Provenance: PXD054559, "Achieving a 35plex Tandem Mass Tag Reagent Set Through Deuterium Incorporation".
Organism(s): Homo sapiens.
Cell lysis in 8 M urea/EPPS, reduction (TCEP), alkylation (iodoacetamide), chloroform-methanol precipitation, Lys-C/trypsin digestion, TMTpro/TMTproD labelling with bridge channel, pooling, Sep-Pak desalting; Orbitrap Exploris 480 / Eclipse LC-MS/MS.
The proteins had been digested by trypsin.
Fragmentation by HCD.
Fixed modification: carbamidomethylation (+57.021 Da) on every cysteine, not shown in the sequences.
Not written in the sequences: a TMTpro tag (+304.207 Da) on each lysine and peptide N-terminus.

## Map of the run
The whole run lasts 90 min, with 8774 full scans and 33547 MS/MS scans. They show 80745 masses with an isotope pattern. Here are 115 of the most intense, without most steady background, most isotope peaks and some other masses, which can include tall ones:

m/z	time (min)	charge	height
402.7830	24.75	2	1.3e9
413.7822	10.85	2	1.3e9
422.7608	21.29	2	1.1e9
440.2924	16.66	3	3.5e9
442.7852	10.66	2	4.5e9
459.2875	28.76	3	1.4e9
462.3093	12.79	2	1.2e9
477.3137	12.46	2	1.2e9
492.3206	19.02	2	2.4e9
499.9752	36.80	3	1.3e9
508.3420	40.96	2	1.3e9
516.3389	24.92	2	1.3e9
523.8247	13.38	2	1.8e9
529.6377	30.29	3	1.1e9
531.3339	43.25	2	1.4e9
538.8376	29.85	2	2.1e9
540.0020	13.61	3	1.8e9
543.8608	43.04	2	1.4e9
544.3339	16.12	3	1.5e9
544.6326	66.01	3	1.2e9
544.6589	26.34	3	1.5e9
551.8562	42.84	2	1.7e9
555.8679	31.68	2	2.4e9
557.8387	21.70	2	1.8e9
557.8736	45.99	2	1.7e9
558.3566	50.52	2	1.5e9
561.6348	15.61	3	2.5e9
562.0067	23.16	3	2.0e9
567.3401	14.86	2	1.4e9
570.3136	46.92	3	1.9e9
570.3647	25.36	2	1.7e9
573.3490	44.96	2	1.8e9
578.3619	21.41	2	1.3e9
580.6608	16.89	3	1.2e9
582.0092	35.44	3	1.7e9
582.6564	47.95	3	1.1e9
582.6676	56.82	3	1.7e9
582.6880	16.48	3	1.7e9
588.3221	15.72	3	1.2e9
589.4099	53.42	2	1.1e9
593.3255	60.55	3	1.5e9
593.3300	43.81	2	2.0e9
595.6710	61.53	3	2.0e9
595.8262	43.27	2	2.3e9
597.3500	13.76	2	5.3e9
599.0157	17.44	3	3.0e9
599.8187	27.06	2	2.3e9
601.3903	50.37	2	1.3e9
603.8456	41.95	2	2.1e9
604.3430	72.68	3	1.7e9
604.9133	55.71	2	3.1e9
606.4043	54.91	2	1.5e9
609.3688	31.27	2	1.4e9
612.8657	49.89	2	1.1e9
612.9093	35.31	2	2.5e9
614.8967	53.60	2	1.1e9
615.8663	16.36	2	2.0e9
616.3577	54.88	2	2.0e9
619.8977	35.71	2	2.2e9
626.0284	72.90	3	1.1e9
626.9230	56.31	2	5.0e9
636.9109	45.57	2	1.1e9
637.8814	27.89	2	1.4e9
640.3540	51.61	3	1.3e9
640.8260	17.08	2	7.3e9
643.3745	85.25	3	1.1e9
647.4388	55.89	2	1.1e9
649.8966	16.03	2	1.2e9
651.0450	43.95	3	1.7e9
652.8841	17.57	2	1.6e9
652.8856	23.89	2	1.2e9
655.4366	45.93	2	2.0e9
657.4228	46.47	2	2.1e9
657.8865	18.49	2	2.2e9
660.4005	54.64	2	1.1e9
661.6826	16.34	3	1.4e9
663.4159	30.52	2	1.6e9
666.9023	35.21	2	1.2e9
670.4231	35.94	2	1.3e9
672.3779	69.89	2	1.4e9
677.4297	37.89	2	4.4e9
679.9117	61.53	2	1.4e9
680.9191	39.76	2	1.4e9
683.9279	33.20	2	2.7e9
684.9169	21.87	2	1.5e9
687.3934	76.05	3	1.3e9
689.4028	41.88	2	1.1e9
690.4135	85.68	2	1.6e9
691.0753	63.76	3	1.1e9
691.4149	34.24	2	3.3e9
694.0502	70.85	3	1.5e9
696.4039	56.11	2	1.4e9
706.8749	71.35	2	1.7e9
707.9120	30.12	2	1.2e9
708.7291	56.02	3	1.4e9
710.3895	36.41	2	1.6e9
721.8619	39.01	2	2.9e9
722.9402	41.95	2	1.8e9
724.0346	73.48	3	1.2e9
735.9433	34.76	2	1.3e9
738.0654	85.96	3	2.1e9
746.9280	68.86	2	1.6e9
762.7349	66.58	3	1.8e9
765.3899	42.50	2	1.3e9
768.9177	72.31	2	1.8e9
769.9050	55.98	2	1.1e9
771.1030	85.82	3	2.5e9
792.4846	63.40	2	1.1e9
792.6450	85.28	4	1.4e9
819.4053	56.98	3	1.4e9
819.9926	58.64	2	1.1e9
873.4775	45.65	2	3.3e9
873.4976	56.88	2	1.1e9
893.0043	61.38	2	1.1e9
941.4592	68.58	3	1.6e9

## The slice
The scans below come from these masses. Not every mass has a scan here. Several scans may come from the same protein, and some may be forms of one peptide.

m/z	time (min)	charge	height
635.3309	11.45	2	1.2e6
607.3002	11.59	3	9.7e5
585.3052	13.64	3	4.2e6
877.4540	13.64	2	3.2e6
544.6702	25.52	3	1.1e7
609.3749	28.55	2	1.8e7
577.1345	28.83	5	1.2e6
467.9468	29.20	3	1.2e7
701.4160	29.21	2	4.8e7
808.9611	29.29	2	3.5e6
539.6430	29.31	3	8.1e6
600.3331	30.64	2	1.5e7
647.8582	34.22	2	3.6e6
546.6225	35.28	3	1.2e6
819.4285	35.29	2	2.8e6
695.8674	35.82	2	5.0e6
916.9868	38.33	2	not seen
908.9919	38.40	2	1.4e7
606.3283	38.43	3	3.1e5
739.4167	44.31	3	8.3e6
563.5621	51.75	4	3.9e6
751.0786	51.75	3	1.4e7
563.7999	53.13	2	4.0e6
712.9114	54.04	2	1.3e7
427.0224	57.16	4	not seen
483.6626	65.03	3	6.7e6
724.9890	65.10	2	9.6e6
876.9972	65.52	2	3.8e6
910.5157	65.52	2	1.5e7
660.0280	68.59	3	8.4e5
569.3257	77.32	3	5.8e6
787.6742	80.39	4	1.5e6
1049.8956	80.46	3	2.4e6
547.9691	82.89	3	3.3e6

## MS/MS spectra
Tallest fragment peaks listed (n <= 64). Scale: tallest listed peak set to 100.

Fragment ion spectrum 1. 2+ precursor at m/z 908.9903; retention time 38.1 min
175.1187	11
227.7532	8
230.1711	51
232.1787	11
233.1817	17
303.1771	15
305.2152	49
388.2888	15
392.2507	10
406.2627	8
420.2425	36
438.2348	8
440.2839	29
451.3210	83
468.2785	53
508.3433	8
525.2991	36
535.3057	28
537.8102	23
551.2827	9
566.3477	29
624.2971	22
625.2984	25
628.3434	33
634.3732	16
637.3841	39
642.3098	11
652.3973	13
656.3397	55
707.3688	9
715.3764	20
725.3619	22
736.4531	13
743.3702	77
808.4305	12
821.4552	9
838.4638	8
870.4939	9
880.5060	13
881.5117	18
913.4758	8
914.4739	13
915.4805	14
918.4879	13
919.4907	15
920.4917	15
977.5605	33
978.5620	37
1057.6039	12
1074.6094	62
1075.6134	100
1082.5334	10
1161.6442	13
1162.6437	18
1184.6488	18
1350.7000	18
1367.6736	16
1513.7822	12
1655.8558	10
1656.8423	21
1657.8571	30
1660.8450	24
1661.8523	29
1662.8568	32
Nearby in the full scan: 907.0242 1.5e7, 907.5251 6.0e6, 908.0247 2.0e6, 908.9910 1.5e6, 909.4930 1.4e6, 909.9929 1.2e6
Call: YGMSPPGSVADK
Chance of being right: 0.99
Source protein: Large ribosomal subunit protein uL24m (MRPL24, Q96A35)
Peak labels: 305.22 (tag ion), 438.23 (PPGSV internal), 440.28 (a1), 451.32 (y1), 468.28 (b1), 525.30 (b2), 537.81 (y8(2+)), 566.35 (y2), 628.34 (a3), 637.38 (y3), 656.34 (b3), 715.38 (a4), 725.36 (b4-18), 736.45 (y4), 743.37 (b4), 880.51 (y6), 977.56 (y7), 978.56 (y7 13C), 1074.61 (y8), 1161.64 (y9), 1162.64 (y9 13C)

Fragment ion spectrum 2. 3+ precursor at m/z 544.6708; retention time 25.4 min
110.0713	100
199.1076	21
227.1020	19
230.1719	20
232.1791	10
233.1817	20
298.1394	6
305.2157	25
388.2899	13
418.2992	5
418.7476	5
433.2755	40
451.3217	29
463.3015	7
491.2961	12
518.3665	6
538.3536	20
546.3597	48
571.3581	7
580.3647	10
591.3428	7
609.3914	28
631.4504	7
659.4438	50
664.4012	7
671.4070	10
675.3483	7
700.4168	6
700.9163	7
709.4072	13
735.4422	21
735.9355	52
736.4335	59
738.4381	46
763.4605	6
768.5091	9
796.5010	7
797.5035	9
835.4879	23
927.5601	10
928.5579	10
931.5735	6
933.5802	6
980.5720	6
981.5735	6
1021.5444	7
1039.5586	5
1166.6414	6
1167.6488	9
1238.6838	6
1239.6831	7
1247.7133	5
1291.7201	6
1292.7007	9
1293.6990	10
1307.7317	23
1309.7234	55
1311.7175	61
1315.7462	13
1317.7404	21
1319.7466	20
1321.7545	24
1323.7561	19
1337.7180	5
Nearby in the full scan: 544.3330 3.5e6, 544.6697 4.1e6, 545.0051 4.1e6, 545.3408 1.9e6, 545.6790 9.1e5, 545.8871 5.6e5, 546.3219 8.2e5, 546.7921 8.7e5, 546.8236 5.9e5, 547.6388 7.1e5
Call: QILHPEASK via the M+1 peak
Chance of being right: 0.90
Source protein: Epithelial splicing regulatory protein 1 (ESRP1, Q6NXG1)
Peak labels: 110.07 (Imm-H), 298.14 (PEA internal), 305.22 (tag ion), 433.28 (b1), 451.32 (y1), 518.37 (a2), 538.35 (y2), 546.36 (b2), 591.34 (y8-17(2+)), 609.39 (y3), 631.45 (a3), 659.44 (b3), 738.44 (y4), 768.51 (a4), 796.50 (b4), 797.50 (b4 13C), 835.49 (y5)

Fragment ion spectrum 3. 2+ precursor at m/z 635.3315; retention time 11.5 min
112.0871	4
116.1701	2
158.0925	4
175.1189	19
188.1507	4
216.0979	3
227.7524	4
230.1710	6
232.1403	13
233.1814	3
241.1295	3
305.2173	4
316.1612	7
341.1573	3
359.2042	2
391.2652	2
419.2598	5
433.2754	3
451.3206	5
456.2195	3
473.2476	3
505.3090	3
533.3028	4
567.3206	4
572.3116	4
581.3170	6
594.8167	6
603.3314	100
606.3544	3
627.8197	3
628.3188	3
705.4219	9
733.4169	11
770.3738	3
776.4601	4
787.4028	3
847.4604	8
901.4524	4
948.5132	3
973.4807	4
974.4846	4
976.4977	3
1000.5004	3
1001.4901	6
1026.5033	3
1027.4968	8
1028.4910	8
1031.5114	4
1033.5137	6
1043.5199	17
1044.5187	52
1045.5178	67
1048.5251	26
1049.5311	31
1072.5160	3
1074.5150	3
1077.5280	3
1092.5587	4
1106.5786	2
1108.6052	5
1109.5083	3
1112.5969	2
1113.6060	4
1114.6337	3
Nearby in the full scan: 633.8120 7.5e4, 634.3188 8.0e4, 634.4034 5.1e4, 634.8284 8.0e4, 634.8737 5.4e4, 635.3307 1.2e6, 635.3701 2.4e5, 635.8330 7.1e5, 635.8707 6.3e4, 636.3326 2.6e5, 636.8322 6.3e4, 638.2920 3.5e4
Call: NNTVNTM[+15.9949]R
Chance of being right: 0.85
Source protein: Glycogen phosphorylase, liver form (PYGL, P06737) (or a close relative)
Peak labels: 112.09 (Imm-R-17), 158.09 (y1-17), 175.12 (y1), 305.22 (tag ion), 359.20 (y3-64), 391.27 (a1), 419.26 (b1), 473.25 (y4-64), 505.31 (a2), 533.30 (b2), 603.33 (prec-64(2+)), 606.35 (a3), 705.42 (a4), 733.42 (b4), 787.40 (y7-64), 847.46 (b5), 948.51 (b6), 1077.53 (b7-18)

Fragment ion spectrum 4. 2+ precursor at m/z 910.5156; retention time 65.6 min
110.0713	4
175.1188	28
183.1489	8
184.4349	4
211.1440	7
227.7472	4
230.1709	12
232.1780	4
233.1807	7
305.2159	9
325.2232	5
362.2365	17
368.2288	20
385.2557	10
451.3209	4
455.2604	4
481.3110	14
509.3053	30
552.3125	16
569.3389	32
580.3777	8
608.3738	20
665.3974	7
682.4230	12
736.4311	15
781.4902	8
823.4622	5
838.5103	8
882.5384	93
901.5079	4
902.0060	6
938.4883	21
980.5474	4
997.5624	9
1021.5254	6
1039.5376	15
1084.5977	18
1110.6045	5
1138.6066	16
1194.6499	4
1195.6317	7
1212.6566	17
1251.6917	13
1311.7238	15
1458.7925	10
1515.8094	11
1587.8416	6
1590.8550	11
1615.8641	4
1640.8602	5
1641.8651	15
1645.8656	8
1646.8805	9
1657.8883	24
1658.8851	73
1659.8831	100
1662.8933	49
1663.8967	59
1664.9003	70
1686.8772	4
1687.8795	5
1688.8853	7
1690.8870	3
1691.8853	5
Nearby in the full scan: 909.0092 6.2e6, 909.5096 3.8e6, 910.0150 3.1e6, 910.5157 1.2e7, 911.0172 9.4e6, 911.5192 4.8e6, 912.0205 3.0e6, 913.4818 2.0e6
Call: GFVQSDTVLPSPIR
Chance of being right: 0.99
Source protein: Palmitoyltransferase ZDHHC18 (ZDHHC18, Q9NUE0)
Peak labels: 175.12 (y1), 183.15 (LP-28 internal), 211.14 (LP internal), 305.22 (tag ion), 362.24 (b1), 368.23 (y3-17), 385.26 (y3), 455.26 (y4-17), 481.31 (a2), 509.31 (b2), 552.31 (y5-17), 569.34 (y5), 580.38 (a3), 608.37 (b3), 665.40 (y6-17), 682.42 (y6), 736.43 (b4), 781.49 (y7), 823.46 (b5), 882.54 (y8), 901.51 (prec-18(2+)), 902.01 (prec-17(2+)), 938.49 (b6), 980.55 (y9-17), 997.56 (y9), 1021.53 (b7-18), 1039.54 (b7), 1084.60 (y10), 1110.60 (a8), 1138.61 (b8), 1194.65 (y11-18), 1195.63 (y11-17), 1212.66 (y11), 1251.69 (b9), 1311.72 (y12), 1458.79 (y13), 1515.81 (b12-17)

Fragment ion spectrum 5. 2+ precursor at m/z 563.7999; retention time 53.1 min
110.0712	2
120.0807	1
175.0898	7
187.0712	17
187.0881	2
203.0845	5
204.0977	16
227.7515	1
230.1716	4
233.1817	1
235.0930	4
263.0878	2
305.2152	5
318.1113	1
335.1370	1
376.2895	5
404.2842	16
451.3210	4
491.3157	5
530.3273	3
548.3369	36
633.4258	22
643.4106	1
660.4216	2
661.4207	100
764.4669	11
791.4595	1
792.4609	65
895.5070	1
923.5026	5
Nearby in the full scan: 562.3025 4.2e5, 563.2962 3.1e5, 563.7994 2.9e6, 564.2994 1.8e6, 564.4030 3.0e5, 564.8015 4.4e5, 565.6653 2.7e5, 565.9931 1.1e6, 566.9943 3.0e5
Call: VSGLMMAN
Chance of being right: 0.99
Source protein: Tubulin gamma-1 chain (TUBG1, P23258) (or a close relative)
Peak labels: 175.09 (MA-28 internal), 187.07 (y2-17), 203.08 (MA internal), 204.10 (y2), 235.09 (MM-28 internal), 263.09 (MM internal), 305.22 (tag ion), 318.11 (y3-17), 335.14 (y3), 376.29 (a1), 404.28 (b1), 491.32 (b2), 530.33 (b3-18), 548.34 (b3), 633.43 (a4), 643.41 (b4-18), 661.42 (b4), 764.47 (a5), 792.46 (b5), 895.51 (a6), 923.50 (b6)

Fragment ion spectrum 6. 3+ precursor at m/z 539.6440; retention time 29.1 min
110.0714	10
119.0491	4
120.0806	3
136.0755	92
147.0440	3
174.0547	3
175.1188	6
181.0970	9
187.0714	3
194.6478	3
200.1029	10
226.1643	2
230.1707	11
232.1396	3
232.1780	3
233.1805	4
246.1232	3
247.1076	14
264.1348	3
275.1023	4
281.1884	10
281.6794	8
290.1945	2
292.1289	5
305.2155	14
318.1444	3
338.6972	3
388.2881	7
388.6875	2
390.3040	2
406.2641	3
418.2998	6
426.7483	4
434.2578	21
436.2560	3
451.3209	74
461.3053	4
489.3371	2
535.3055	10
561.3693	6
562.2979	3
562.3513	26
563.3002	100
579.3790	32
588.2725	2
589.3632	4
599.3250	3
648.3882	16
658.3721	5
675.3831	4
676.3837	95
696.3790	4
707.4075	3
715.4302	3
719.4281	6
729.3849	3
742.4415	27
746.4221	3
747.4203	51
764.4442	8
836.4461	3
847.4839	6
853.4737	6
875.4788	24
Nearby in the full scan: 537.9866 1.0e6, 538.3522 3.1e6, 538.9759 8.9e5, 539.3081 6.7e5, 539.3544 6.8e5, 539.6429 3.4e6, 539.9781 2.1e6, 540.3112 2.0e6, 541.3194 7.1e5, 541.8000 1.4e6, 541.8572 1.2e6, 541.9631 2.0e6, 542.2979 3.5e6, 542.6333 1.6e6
Call: EELAQYQK
Chance of being right: 0.99
Source protein: Structural maintenance of chromosomes protein 3 (SMC3, Q9UQE7)
Peak labels: 136.08 (Imm-Y), 200.10 (AQ internal), 226.16 (y1(2+)), 264.13 (QY-28 internal), 281.68 (y2-17(2+)), 290.19 (y2(2+)), 292.13 (QY internal), 305.22 (tag ion), 406.26 (a1), 434.26 (b1), 451.32 (y1), 535.31 (a2), 561.37 (y2-18), 562.35 (y2-17), 563.30 (b2), 579.38 (y2), 648.39 (a3), 658.37 (b3-18), 676.38 (b3), 719.43 (a4), 742.44 (y3), 747.42 (b4), 847.48 (a5), 853.47 (y4-17), 875.48 (b5)

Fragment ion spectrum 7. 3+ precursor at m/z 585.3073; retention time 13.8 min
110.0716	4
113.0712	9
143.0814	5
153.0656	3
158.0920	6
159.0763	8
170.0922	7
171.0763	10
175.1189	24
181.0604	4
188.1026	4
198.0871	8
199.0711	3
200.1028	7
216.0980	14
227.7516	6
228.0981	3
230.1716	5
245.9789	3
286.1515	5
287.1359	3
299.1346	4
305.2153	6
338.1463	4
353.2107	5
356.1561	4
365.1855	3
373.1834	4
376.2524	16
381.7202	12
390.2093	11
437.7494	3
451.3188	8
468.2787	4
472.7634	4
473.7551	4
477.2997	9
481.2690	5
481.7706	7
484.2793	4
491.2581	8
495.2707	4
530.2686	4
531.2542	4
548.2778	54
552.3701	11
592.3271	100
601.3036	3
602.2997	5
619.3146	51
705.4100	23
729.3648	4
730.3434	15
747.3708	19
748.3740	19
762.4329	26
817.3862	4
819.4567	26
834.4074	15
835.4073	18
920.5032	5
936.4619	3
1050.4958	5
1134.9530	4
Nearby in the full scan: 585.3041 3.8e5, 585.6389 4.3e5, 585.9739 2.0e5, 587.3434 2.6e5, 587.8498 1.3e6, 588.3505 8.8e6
Call: ATDLGGTSQAGTSQR
Chance of being right: 0.99
Source protein: Zinc finger CCCH-type antiviral protein 1 (ZC3HAV1, Q7Z2W4)
Peak labels: 158.09 (y1-17), 159.08 (GT internal), 175.12 (y1), 188.10 (SQ-28 internal), 198.09 (SQ-18 internal), 200.10 (QA internal), 216.10 (SQ internal), 286.15 (y2-17), 287.14 (SQA internal), 305.22 (tag ion), 365.19 (y7-18(2+)), 373.18 (y3-17), 376.25 (b1), 390.21 (y3), 477.30 (b2), 491.26 (y4), 530.27 (y5-18), 531.25 (y5-17), 548.28 (y5), 592.33 (b3), 601.30 (y6-18), 619.31 (y6), 705.41 (b4), 729.36 (y7-18), 730.34 (y7-17), 747.37 (y7), 762.43 (b5), 817.39 (y8-17), 819.46 (b6), 834.41 (y8), 920.50 (b7)

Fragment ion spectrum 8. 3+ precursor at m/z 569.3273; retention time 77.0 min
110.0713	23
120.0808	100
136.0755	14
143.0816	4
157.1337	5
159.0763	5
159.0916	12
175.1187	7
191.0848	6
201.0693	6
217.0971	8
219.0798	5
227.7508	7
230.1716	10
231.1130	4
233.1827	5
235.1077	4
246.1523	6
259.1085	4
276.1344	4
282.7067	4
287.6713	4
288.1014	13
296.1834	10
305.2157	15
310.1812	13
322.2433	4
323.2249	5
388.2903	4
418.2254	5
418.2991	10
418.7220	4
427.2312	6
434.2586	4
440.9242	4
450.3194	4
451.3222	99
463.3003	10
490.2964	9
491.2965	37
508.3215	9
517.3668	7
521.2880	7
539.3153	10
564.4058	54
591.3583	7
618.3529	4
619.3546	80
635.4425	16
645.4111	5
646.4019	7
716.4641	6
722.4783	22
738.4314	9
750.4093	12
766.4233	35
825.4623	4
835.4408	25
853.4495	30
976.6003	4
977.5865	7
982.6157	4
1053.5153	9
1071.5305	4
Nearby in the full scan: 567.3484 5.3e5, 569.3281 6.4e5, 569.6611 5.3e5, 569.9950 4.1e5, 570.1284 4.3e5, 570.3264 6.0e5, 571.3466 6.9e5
Call: WQFSMSAIK
Chance of being right: 0.99
Source protein: Transcription elongation regulator 1 (TCERG1, O14776)
Peak labels: 120.08 (Imm-F), 159.08 (SA internal), 159.09 (Imm-W), 191.08 (SM-28 internal), 201.07 (SM-18 internal), 217.10 (FS-18 internal), 219.08 (SM internal), 235.11 (FS internal), 276.13 (QF internal), 282.71 (y2(2+)), 305.22 (tag ion), 451.32 (y1), 463.30 (a1), 491.30 (b1), 564.41 (y2), 591.36 (a2), 619.35 (b2), 635.44 (y3), 722.48 (y4), 738.43 (a3), 766.42 (b3), 825.46 (a4), 835.44 (b4-18), 853.45 (b4), 1053.52 (b6-18), 1071.53 (b6)

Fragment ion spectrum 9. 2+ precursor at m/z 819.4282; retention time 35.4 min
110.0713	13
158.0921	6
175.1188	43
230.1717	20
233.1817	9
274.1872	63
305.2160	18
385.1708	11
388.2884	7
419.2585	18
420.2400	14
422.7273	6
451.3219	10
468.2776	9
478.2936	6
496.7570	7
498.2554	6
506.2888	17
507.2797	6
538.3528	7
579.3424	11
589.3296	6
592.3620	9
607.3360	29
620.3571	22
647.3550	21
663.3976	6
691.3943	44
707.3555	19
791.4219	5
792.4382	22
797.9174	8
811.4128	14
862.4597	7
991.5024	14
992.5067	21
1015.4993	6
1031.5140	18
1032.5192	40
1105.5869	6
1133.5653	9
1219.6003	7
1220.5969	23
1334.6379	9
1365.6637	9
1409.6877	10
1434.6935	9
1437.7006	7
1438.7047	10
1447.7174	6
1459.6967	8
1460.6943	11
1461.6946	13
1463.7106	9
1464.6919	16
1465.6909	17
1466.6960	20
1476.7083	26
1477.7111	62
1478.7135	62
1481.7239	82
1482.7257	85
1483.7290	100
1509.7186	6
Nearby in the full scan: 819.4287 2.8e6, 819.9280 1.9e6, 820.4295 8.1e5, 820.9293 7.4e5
Call: NSTPSAELMEVR
Chance of being right: 0.99
Source protein: Neurobeachin (NBEA, Q8NFP9)
Peak labels: 158.09 (y1-17), 175.12 (y1), 274.19 (y2), 305.22 (tag ion), 385.17 (PSAE internal), 419.26 (b1), 478.29 (a2), 498.26 (PSAEL internal), 506.29 (b2), 579.34 (a3), 589.33 (b3-18), 607.34 (b3), 647.36 (y5), 791.42 (b5), 862.46 (b6), 991.50 (b7), 1031.51 (y9), 1219.60 (y11)

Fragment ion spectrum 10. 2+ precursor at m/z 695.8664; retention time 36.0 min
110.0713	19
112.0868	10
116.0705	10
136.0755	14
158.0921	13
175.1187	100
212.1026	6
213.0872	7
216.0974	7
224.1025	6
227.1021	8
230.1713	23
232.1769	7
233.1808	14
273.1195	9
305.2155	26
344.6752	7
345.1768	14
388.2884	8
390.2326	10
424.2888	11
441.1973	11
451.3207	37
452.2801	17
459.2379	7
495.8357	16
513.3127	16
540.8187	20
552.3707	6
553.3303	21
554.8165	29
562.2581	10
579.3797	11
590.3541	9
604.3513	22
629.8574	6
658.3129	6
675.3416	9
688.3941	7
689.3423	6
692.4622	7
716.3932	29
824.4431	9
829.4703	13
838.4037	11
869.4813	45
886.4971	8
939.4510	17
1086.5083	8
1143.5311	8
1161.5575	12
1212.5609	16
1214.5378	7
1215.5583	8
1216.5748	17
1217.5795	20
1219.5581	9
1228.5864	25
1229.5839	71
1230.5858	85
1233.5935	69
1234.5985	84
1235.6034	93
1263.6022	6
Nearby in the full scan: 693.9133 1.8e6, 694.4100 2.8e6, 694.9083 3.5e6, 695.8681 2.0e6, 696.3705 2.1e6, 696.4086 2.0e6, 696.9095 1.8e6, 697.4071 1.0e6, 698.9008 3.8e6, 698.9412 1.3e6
Call: FTYLGSQDR
Chance of being right: 0.99
Source protein: Zinc finger CCCH-type antiviral protein 1 (ZC3HAV1, Q7Z2W4)
Peak labels: 112.09 (Imm-R-17), 136.08 (Imm-Y), 158.09 (y1-17), 175.12 (y1), 273.12 (y2-17), 305.22 (tag ion), 424.29 (a1), 452.28 (b1), 553.33 (b2), 562.26 (y5), 658.31 (y6-17), 675.34 (y6), 688.39 (a3), 716.39 (b3), 829.47 (b4), 838.40 (y7), 886.50 (b5), 939.45 (y8)

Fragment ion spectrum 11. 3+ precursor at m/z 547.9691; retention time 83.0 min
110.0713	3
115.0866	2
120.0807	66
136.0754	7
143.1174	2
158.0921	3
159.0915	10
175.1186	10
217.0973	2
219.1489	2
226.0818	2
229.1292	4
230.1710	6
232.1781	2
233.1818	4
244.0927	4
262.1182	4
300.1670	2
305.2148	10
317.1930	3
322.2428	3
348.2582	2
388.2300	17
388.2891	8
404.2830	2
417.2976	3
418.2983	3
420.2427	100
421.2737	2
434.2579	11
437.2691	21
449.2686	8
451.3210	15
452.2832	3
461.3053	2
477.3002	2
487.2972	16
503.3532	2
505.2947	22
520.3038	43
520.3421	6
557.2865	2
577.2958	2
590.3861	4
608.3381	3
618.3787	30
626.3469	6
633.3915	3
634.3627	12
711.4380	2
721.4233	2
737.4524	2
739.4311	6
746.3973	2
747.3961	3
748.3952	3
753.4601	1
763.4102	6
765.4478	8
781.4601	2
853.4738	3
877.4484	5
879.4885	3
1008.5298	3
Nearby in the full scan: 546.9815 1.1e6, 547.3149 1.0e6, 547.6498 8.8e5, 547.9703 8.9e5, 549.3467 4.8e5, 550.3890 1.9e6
Call: EALFNEFVAAAR
Chance of being right: 0.99
Source protein: Transcription elongation regulator 1 (TCERG1, O14776)
Peak labels: 120.08 (Imm-F), 158.09 (y1-17), 175.12 (y1), 226.08 (NE-18 internal), 229.13 (y2-17), 244.09 (NE internal), 262.12 (FN internal), 300.17 (y3-17), 305.21 (tag ion), 317.19 (y3), 388.23 (y4), 434.26 (b1), 477.30 (a2), 487.30 (y5), 505.29 (b2), 590.39 (a3), 618.38 (b3), 634.36 (y6), 737.45 (a4), 763.41 (y7), 765.45 (b4), 877.45 (y8), 879.49 (b5), 1008.53 (b6)

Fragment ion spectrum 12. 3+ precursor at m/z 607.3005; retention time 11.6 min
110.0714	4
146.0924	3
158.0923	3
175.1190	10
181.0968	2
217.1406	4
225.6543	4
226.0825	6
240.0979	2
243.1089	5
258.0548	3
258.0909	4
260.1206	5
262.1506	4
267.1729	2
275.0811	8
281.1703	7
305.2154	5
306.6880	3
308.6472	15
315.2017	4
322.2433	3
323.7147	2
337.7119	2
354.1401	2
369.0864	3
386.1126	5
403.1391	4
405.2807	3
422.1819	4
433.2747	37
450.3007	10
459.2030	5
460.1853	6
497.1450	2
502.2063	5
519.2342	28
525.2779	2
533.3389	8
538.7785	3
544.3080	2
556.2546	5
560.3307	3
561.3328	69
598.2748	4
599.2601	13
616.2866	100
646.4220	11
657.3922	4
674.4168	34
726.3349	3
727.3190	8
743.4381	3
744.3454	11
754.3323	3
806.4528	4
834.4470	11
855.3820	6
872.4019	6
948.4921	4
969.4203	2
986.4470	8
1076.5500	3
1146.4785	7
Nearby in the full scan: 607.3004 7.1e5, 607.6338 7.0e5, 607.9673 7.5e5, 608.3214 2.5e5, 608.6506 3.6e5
Call: QQICNQQPPCSR
Chance of being right: 0.99
Source protein: Zinc finger CCCH-type antiviral protein 1 (ZC3HAV1, Q7Z2W4)
Peak labels: 158.09 (y1-17), 175.12 (y1), 243.11 (NQ internal), 258.09 (PC internal), 260.12 (y4(2+)), 262.15 (y2), 275.08 (CN internal), 305.22 (tag ion), 308.65 (y5(2+)), 403.14 (CNQ internal), 405.28 (a1), 422.18 (y3), 433.27 (b1), 502.21 (y4-17), 519.23 (y4), 533.34 (a2), 544.31 (b2-17), 561.33 (b2), 598.27 (y5-18), 599.26 (y5-17), 616.29 (y5), 646.42 (a3), 657.39 (b3-17), 674.42 (b3), 726.33 (y6-18), 727.32 (y6-17), 744.35 (y6), 806.45 (a4), 834.45 (b4), 855.38 (y7-17), 872.40 (y7), 948.49 (b5), 969.42 (y8-17), 986.45 (y8), 1076.55 (b6), 1146.48 (y9)

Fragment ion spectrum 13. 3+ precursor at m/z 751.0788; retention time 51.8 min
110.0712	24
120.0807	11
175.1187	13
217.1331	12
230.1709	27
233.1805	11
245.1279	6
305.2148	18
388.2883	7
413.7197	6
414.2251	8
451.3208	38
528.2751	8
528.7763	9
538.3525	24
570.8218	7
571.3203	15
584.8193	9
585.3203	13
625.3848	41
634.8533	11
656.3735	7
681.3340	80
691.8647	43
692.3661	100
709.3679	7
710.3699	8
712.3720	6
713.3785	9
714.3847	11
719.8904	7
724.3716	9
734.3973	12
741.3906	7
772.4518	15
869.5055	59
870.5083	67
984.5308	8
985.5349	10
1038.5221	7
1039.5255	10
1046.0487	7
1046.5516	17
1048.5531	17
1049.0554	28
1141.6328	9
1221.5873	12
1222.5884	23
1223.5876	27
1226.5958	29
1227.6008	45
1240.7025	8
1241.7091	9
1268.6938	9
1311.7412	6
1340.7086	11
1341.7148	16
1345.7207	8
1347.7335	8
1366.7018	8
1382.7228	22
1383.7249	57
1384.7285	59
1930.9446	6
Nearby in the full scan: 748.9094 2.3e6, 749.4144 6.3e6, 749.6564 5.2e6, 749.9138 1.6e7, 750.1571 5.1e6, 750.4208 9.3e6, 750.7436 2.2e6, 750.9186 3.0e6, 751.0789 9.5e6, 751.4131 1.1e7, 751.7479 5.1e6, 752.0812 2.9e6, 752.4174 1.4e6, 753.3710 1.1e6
Call: SYRDQTIVDPFSSK
Chance of being right: 0.99
Source protein: Structural maintenance of chromosomes protein 3 (SMC3, Q9UQE7)
Peak labels: 120.08 (Imm-F), 305.21 (tag ion), 413.72 (b4(2+)), 451.32 (y1), 528.28 (b6(2+)), 528.78 (b6(2+) 13C), 538.35 (y2), 584.82 (b7(2+)), 625.38 (y3), 691.86 (b9(2+)), 772.45 (y4), 869.51 (y5), 984.53 (y6), 1038.52 (b6-17), 1382.72 (b9)

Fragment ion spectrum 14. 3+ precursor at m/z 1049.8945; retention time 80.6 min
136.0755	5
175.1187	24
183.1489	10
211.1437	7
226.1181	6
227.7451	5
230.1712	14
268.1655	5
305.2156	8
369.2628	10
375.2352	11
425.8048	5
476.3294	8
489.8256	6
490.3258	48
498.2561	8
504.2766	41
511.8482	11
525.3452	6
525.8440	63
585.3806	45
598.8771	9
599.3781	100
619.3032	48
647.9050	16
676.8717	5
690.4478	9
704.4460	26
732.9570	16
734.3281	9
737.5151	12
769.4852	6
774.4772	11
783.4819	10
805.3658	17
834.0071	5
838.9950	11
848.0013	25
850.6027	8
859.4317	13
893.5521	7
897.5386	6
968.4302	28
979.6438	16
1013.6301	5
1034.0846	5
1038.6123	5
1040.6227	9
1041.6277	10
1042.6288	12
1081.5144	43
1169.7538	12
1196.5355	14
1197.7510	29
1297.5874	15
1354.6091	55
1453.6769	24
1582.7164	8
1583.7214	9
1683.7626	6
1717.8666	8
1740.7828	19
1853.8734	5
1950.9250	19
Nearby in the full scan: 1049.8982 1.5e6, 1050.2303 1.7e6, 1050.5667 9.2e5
Call: KLEAFPLGTEVGTDIYADDETVR
Chance of being right: 0.99
Source protein: Sodium channel and clathrin linker 1 (SCLT1, Q96NL6)
Peak labels: 136.08 (Imm-Y), 175.12 (y1), 183.15 (PL-28 internal), 211.14 (PL internal), 268.17 (PLG internal), 305.22 (tag ion), 369.26 (b1(2+)), 375.24 (y3), 425.80 (b2(2+)), 490.33 (b3(2+)), 498.26 (PLGTE internal), 504.28 (y4), 525.84 (b4(2+)), 599.38 (b5(2+)), 619.30 (y5), 647.91 (b6(2+)), 704.45 (b7(2+)), 732.96 (b8(2+)), 734.33 (y6), 737.52 (b1), 774.48 (b9-18(2+)), 783.48 (b9(2+)), 805.37 (y7), 839.00 (b10-18(2+)), 848.00 (b10(2+)), 850.60 (b2), 897.54 (b11(2+)), 968.43 (y8), 979.64 (b3), 1034.08 (b14(2+)), 1081.51 (y9), 1169.75 (a5), 1196.54 (y10), 1197.75 (b5), 1297.59 (y11), 1354.61 (y12), 1453.68 (y13), 1582.72 (y14), 1583.72 (y14 13C), 1683.76 (y15), 1740.78 (y16), 1853.87 (y17), 1950.93 (y18)

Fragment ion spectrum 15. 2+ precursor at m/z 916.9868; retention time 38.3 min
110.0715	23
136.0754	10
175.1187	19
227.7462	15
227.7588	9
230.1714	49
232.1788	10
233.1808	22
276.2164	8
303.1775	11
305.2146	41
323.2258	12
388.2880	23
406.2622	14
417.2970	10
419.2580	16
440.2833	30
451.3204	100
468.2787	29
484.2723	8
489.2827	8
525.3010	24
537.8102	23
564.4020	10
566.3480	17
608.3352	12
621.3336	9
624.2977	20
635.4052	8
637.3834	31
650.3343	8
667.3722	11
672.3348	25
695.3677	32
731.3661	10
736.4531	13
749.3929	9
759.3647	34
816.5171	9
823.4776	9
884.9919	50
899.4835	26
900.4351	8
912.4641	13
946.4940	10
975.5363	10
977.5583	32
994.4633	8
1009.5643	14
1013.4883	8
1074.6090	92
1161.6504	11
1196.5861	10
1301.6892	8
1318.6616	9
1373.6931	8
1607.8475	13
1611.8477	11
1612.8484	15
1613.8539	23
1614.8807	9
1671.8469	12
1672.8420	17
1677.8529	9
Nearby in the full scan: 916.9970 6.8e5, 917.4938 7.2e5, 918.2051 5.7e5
Compared with scan 1, this peptide measures about 15.99 Da heavier. Recurring here: scan 1's y1, y2, y3, y4, y7, y8, y8(2+) and y9. Moved by the same mass: scan 1's b3 to 672.33, b4 to 759.36.
Call: YGM[+15.9949]SPPGSVADK
Chance of being right: 0.99
Source protein: Large ribosomal subunit protein uL24m (MRPL24, Q96A35)
Peak labels: 136.08 (Imm-Y), 305.21 (tag ion), 440.28 (a1), 451.32 (y1), 468.28 (b1), 489.28 (y7(2+)), 525.30 (b2), 537.81 (y8(2+)), 566.35 (y2), 608.34 (b3-64), 637.38 (y3), 672.33 (b3), 695.37 (b4-64), 736.45 (y4), 759.36 (b4), 823.48 (y5), 884.99 (prec-64(2+)), 946.49 (b7-64), 977.56 (y7), 1074.61 (y8), 1161.65 (y9), 1196.59 (b9), 1318.66 (b11-64)

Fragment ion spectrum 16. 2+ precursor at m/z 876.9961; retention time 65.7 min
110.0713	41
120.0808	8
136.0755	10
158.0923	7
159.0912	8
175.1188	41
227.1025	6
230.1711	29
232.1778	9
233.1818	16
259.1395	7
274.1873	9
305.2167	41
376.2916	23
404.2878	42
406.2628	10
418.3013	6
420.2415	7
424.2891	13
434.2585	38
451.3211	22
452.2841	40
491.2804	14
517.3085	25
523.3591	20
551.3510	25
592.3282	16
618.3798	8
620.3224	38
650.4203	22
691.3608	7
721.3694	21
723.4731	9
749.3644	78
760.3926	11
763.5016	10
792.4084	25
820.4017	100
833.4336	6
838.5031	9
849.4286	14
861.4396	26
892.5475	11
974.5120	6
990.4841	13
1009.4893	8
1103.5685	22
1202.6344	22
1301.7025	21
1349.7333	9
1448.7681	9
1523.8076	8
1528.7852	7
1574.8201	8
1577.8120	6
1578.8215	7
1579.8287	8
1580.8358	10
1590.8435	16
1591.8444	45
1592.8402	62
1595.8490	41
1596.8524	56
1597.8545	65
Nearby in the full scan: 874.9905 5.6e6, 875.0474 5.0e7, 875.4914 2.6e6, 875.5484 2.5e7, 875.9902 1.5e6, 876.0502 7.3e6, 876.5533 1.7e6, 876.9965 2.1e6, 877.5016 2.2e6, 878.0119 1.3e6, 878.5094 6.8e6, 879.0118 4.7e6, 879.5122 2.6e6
Call: FVVLETGGEAGITR
Chance of being right: 0.99
Source protein: Zinc finger CCCH-type antiviral protein 1 (ZC3HAV1, Q7Z2W4)
Peak labels: 120.08 (Imm-F), 158.09 (y1-17), 175.12 (y1), 259.14 (y2-17), 305.22 (tag ion), 424.29 (a1), 452.28 (b1), 517.31 (y5), 523.36 (a2), 551.35 (b2), 650.42 (b3), 760.39 (y8), 763.50 (b4), 861.44 (y9), 892.55 (b5), 990.48 (y10), 1103.57 (y11), 1202.63 (y12), 1301.70 (y13)

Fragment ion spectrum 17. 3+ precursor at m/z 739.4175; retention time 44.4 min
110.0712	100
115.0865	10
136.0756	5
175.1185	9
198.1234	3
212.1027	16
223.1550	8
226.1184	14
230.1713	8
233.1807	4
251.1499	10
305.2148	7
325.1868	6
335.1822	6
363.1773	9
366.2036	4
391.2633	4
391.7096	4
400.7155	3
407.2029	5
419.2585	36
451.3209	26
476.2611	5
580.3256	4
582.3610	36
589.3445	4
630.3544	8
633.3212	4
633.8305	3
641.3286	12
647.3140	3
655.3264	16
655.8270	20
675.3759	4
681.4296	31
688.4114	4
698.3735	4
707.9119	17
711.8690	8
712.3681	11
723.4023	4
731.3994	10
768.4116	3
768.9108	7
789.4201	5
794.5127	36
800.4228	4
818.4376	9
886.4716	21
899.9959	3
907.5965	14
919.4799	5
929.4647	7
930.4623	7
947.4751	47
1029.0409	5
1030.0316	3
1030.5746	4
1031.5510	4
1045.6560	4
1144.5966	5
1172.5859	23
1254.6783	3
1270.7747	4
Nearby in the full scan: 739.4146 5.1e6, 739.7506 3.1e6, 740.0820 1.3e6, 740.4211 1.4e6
Call: NPNTSEPQHLLVMK
Chance of being right: 0.99
Source protein: Sodium/potassium-transporting ATPase subunit alpha-1 (ATP1A1, P05023)
Peak labels: 110.07 (Imm-H), 198.12 (PQ-28 internal), 212.10 (PN internal), 223.16 (HL-28 internal), 226.12 (PQ internal), 251.15 (HL internal), 305.21 (tag ion), 363.18 (PQH internal), 391.26 (a1), 419.26 (b1), 451.32 (y1), 476.26 (PQHL internal), 582.36 (y2), 589.34 (PQHLL internal), 630.35 (b3), 655.33 (b9(2+)), 655.83 (b9(2+) 13C), 681.43 (y3), 688.41 (PQHLLV internal), 711.87 (b10(2+)), 712.37 (b10(2+) 13C), 731.40 (b4), 768.41 (b11(2+)), 794.51 (y4), 800.42 (b5-18), 818.44 (b5), 907.60 (y5), 919.48 (a6), 929.46 (b6-18), 930.46 (b6-18 13C), 947.48 (b6), 1144.60 (a8), 1172.59 (b8)

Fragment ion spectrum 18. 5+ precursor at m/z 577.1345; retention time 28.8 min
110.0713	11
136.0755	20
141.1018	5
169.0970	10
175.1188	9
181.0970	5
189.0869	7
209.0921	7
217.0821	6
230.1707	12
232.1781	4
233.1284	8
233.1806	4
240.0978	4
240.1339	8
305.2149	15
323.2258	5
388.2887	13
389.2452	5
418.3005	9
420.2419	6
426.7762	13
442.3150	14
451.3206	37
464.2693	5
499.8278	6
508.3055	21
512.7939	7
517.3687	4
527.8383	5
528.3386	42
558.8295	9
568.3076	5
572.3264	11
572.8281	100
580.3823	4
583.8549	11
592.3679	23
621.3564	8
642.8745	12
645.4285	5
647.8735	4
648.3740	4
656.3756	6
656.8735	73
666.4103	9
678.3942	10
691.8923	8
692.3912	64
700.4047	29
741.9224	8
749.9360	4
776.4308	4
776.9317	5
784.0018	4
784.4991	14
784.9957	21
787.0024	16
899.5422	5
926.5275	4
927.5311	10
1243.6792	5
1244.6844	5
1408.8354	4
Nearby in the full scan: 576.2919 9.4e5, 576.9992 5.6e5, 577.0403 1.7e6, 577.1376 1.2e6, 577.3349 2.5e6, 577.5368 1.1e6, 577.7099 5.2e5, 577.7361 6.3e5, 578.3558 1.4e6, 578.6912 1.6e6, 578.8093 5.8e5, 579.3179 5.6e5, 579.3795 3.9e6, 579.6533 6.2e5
Call: DKYEPAAVSEQGDKK
Chance of being right: 0.99
Source protein: Sodium/potassium-transporting ATPase subunit alpha-1 (ATP1A1, P05023)
Peak labels: 136.08 (Imm-Y), 141.10 (PA-28 internal), 169.10 (PA internal), 189.09 (SE-28 internal), 217.08 (SE internal), 240.13 (PAA internal), 305.21 (tag ion), 420.24 (b1), 426.78 (b2(2+)), 442.32 (y2(2+)), 451.32 (y1), 499.83 (y3(2+)), 508.31 (b3(2+)), 528.34 (y4(2+)), 572.83 (b4(2+)), 583.85 (y5-17(2+)), 592.37 (y5(2+)), 621.36 (b5(2+)), 647.87 (b6-18(2+)), 648.37 (y6-17(2+)), 656.87 (b6(2+)), 691.89 (y7-17(2+)), 692.39 (b7(2+)), 700.40 (y7(2+)), 741.92 (b8(2+)), 749.94 (y8(2+)), 776.43 (b9-18(2+)), 776.93 (b9-17(2+))

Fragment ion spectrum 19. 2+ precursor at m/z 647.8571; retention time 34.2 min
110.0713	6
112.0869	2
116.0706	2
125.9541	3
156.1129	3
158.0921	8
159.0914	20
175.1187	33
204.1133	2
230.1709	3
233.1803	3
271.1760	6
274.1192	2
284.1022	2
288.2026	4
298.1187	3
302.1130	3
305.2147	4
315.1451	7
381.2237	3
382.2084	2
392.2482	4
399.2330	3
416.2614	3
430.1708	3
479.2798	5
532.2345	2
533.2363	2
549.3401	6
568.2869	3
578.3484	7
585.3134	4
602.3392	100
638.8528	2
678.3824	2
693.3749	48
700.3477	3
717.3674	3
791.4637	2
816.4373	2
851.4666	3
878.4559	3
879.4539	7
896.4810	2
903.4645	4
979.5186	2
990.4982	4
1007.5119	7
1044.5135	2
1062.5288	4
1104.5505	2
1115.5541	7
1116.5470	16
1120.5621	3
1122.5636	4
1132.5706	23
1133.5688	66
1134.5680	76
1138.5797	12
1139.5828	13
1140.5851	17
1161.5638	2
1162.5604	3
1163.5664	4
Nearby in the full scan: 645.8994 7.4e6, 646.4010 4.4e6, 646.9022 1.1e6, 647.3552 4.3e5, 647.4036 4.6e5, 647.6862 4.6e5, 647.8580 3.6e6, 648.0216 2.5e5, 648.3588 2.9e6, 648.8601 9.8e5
Call: SSVDWQIR
Chance of being right: 0.99
Source protein: Argininosuccinate lyase (ASL, P04424)
Peak labels: 112.09 (Imm-R-17), 158.09 (y1-17), 159.09 (Imm-W), 175.12 (y1), 271.18 (y2-17), 274.12 (DW-28 internal), 288.20 (y2), 302.11 (DW internal), 305.21 (tag ion), 315.15 (WQ internal), 392.25 (b1), 399.23 (y3-17), 416.26 (y3), 430.17 (DWQ internal), 479.28 (b2), 578.35 (b3), 585.31 (y4-17), 602.34 (y4), 638.85 (prec-18(2+)), 693.37 (b4), 700.35 (y5-17), 717.37 (y5), 816.44 (y6), 879.45 (b5), 903.46 (y7), 979.52 (a6), 1007.51 (b6)

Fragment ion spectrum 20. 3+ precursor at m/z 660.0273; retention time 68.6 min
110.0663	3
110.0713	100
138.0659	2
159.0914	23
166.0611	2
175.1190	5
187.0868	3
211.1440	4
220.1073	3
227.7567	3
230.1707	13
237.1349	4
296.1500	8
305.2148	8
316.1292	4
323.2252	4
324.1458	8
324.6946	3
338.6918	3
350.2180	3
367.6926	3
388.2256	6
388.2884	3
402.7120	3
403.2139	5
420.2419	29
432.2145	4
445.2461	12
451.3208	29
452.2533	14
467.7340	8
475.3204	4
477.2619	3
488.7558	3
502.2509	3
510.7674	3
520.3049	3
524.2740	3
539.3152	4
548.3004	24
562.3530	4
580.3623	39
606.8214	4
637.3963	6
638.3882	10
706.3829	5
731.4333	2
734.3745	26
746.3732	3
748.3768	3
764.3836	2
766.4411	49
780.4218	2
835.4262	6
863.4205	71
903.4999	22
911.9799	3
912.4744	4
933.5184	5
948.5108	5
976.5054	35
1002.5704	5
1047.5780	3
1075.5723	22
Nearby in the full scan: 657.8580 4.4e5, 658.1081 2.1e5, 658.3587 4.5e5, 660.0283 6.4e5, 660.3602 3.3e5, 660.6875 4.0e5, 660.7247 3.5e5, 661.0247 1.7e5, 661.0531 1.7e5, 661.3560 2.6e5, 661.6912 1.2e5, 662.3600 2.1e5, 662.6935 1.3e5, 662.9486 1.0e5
Call: N[+0.9840]GAWEIVHWEK
Chance of being right: 0.99
Source protein: Phospholipid-transporting ATPase IA (ATP8A1, Q9Y2Q0)
Peak labels: 110.07 (Imm-H), 159.09 (Imm-W), 237.13 (VH internal), 296.15 (HW-28 internal), 305.21 (tag ion), 316.13 (WE internal), 324.15 (HW internal), 350.22 (IVH internal), 420.24 (b1), 451.32 (y1), 452.25 (y4(2+)), 477.26 (b2), 520.30 (a3), 548.30 (b3), 562.35 (y2-18), 580.36 (y2), 606.82 (b8(2+)), 706.38 (a4), 734.37 (b4), 764.38 (b10(2+)), 766.44 (y3), 835.43 (a5), 863.42 (b5), 903.50 (y4), 948.51 (a6), 976.51 (b6), 1002.57 (y5), 1047.58 (a7), 1075.57 (b7)

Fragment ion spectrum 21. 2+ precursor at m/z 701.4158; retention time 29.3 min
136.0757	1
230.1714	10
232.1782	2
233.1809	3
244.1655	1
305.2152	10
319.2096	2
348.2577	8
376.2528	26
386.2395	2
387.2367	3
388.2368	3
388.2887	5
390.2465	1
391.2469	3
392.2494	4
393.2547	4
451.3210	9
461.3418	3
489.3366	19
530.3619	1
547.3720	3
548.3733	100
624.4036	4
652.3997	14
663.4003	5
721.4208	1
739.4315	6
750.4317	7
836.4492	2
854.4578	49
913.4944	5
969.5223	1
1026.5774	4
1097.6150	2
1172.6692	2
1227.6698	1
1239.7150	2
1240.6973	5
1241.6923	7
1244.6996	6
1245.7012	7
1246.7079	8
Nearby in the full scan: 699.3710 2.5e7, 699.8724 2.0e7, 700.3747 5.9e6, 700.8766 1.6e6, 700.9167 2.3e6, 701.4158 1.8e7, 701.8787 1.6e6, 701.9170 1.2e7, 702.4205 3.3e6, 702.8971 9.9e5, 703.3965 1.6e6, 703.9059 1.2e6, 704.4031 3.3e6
Call: ALYSDPK
Chance of being right: 0.99
Source protein: Retinoid-inducible serine carboxypeptidase (SCPEP1, Q9HB40)
Peak labels: 136.08 (Imm-Y), 305.22 (tag ion), 348.26 (a1), 376.25 (b1), 451.32 (y1), 461.34 (a2), 489.34 (b2), 530.36 (y2-18), 548.37 (y2), 624.40 (a3), 652.40 (b3), 663.40 (y3), 721.42 (b4-18), 739.43 (b4), 750.43 (y4), 836.45 (b5-18), 854.46 (b5), 913.49 (y5), 1026.58 (y6)

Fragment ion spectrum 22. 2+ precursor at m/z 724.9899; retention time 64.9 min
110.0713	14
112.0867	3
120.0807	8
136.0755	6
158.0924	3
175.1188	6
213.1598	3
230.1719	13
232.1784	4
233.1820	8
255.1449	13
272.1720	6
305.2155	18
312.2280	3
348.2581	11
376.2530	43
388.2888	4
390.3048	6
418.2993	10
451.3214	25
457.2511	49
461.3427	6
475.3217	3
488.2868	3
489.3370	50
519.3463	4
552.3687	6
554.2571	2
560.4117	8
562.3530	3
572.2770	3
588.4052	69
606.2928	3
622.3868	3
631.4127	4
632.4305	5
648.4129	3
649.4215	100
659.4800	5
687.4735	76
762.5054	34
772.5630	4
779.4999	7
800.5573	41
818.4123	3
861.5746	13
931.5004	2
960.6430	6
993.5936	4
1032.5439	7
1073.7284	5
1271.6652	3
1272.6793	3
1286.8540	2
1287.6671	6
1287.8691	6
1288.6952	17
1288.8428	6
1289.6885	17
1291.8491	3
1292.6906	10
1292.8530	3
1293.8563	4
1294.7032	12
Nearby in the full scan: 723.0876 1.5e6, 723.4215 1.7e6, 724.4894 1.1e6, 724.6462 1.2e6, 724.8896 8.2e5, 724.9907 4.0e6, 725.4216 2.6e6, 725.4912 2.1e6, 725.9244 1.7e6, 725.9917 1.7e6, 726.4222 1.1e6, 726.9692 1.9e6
Call: ALVVLPTK
Chance of being right: 0.99
Source protein: ATP-dependent RNA helicase DDX51 (DDX51, Q8N8A6)
Peak labels: 213.16 (LV internal), 305.22 (tag ion), 312.23 (LVV internal), 348.26 (a1), 376.25 (b1), 451.32 (y1), 461.34 (a2), 489.34 (b2), 552.37 (y2), 560.41 (a3), 588.41 (b3), 631.41 (y3-18), 649.42 (y3), 659.48 (a4), 687.47 (b4), 762.51 (y4), 772.56 (a5), 800.56 (b5), 861.57 (y5), 960.64 (y6), 1073.73 (y7)

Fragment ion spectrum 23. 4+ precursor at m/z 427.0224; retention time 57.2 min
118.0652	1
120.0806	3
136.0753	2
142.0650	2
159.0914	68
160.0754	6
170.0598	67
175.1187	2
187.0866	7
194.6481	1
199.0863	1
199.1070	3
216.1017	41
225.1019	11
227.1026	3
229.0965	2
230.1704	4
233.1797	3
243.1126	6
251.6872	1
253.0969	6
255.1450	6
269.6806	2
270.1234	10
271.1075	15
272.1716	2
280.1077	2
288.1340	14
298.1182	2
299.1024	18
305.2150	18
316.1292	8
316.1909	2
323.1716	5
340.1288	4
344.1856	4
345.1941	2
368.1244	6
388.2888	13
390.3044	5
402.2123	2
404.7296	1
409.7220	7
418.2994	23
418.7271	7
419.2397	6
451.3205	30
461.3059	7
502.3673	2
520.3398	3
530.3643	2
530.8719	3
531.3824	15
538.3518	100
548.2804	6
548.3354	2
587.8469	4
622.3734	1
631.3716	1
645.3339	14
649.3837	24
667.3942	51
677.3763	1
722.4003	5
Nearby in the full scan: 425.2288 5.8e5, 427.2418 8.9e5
Call: IIPKPEFPR
Chance of being right: 0.90
Source protein: Large ribosomal subunit protein uL24m (MRPL24, Q96A35)
Peak labels: 120.08 (Imm-F), 175.12 (y1), 255.15 (y2-17), 272.17 (y2), 305.22 (tag ion), 323.17 (y5(2+)), 390.30 (a1), 402.21 (y3-17), 418.30 (b1), 419.24 (y3), 530.87 (b4(2+)), 531.38 (b2), 548.28 (y4), 587.85 (y7(2+)), 645.33 (y5)

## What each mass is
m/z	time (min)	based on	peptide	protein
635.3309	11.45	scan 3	NNTVNTM[+15.9949]R	PYGL (or a close relative)
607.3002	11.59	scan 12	QQICNQQPPCSR	ZC3HAV1
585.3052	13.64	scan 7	ATDLGGTSQAGTSQR	ZC3HAV1
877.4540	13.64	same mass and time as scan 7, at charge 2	ATDLGGTSQAGTSQR	ZC3HAV1
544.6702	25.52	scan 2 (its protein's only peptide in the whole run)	QILHPEASK via the M+1 peak	ESRP1 (rests on one peptide)
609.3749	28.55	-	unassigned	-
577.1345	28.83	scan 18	DKYEPAAVSEQGDKK	ATP1A1
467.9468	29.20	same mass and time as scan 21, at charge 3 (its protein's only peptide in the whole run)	ALYSDPK	SCPEP1 (rests on one peptide)
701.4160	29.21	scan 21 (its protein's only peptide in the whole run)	ALYSDPK	SCPEP1 (rests on one peptide)
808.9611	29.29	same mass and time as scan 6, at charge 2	EELAQYQK	SMC3
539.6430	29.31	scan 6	EELAQYQK	SMC3
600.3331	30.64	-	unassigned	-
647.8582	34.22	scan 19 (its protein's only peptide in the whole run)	SSVDWQIR	ASL (rests on one peptide)
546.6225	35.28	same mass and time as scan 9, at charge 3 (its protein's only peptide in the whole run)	NSTPSAELMEVR	NBEA (rests on one peptide)
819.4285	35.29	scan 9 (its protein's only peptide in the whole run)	NSTPSAELMEVR	NBEA (rests on one peptide)
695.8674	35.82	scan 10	FTYLGSQDR	ZC3HAV1
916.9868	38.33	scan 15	YGM[+15.9949]SPPGSVADK	MRPL24
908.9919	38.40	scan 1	YGMSPPGSVADK	MRPL24
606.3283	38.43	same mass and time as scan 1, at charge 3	YGMSPPGSVADK	MRPL24
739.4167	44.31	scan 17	NPNTSEPQHLLVMK	ATP1A1
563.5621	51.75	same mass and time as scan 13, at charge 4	SYRDQTIVDPFSSK	SMC3
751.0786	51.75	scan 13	SYRDQTIVDPFSSK	SMC3
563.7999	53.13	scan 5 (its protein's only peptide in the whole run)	VSGLMMAN	TUBG1 (or a close relative) (rests on one peptide)
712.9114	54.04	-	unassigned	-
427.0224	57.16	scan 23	IIPKPEFPR	MRPL24
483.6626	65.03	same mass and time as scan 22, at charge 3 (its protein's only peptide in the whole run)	ALVVLPTK	DDX51 (rests on one peptide)
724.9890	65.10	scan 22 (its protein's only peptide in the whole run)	ALVVLPTK	DDX51 (rests on one peptide)
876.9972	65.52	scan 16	FVVLETGGEAGITR	ZC3HAV1
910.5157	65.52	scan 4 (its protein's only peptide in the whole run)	GFVQSDTVLPSPIR	ZDHHC18 (rests on one peptide)
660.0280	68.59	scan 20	N[+0.9840]GAWEIVHWEK	ATP8A1
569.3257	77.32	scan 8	WQFSMSAIK	TCERG1
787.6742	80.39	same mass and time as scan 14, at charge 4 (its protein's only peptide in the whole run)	KLEAFPLGTEVGTDIYADDETVR	SCLT1 (rests on one peptide)
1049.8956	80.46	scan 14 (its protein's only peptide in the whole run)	KLEAFPLGTEVGTDIYADDETVR	SCLT1 (rests on one peptide)
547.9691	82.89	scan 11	EALFNEFVAAAR	TCERG1

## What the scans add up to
- Scans 1, 15 and 23: 2 peptides of Large ribosomal subunit protein uL24m (MRPL24, Q96A35). These scans cover residues 21-32 and 153-161 of its 216 residues.
- Scans 6 and 13: 2 peptides of Structural maintenance of chromosomes protein 3 (SMC3, Q9UQE7). These scans cover residues 13-26 and 208-215 of its 1217 residues.
- Scans 7, 10, 12 and 16: 4 peptides of Zinc finger CCCH-type antiviral protein 1 (ZC3HAV1, Q7Z2W4). These scans cover residues 49-62, 159-170, 297-305 and 315-329 of its 902 residues.
- Scans 8 and 11: 2 peptides of Transcription elongation regulator 1 (TCERG1, O14776). These scans cover residues 600-608 and 770-781 of its 1098 residues.
- Scans 17 and 18: 2 peptides of Sodium/potassium-transporting ATPase subunit alpha-1 (ATP1A1, P05023). These scans cover residues 8-22 and 495-508 of its 1023 residues.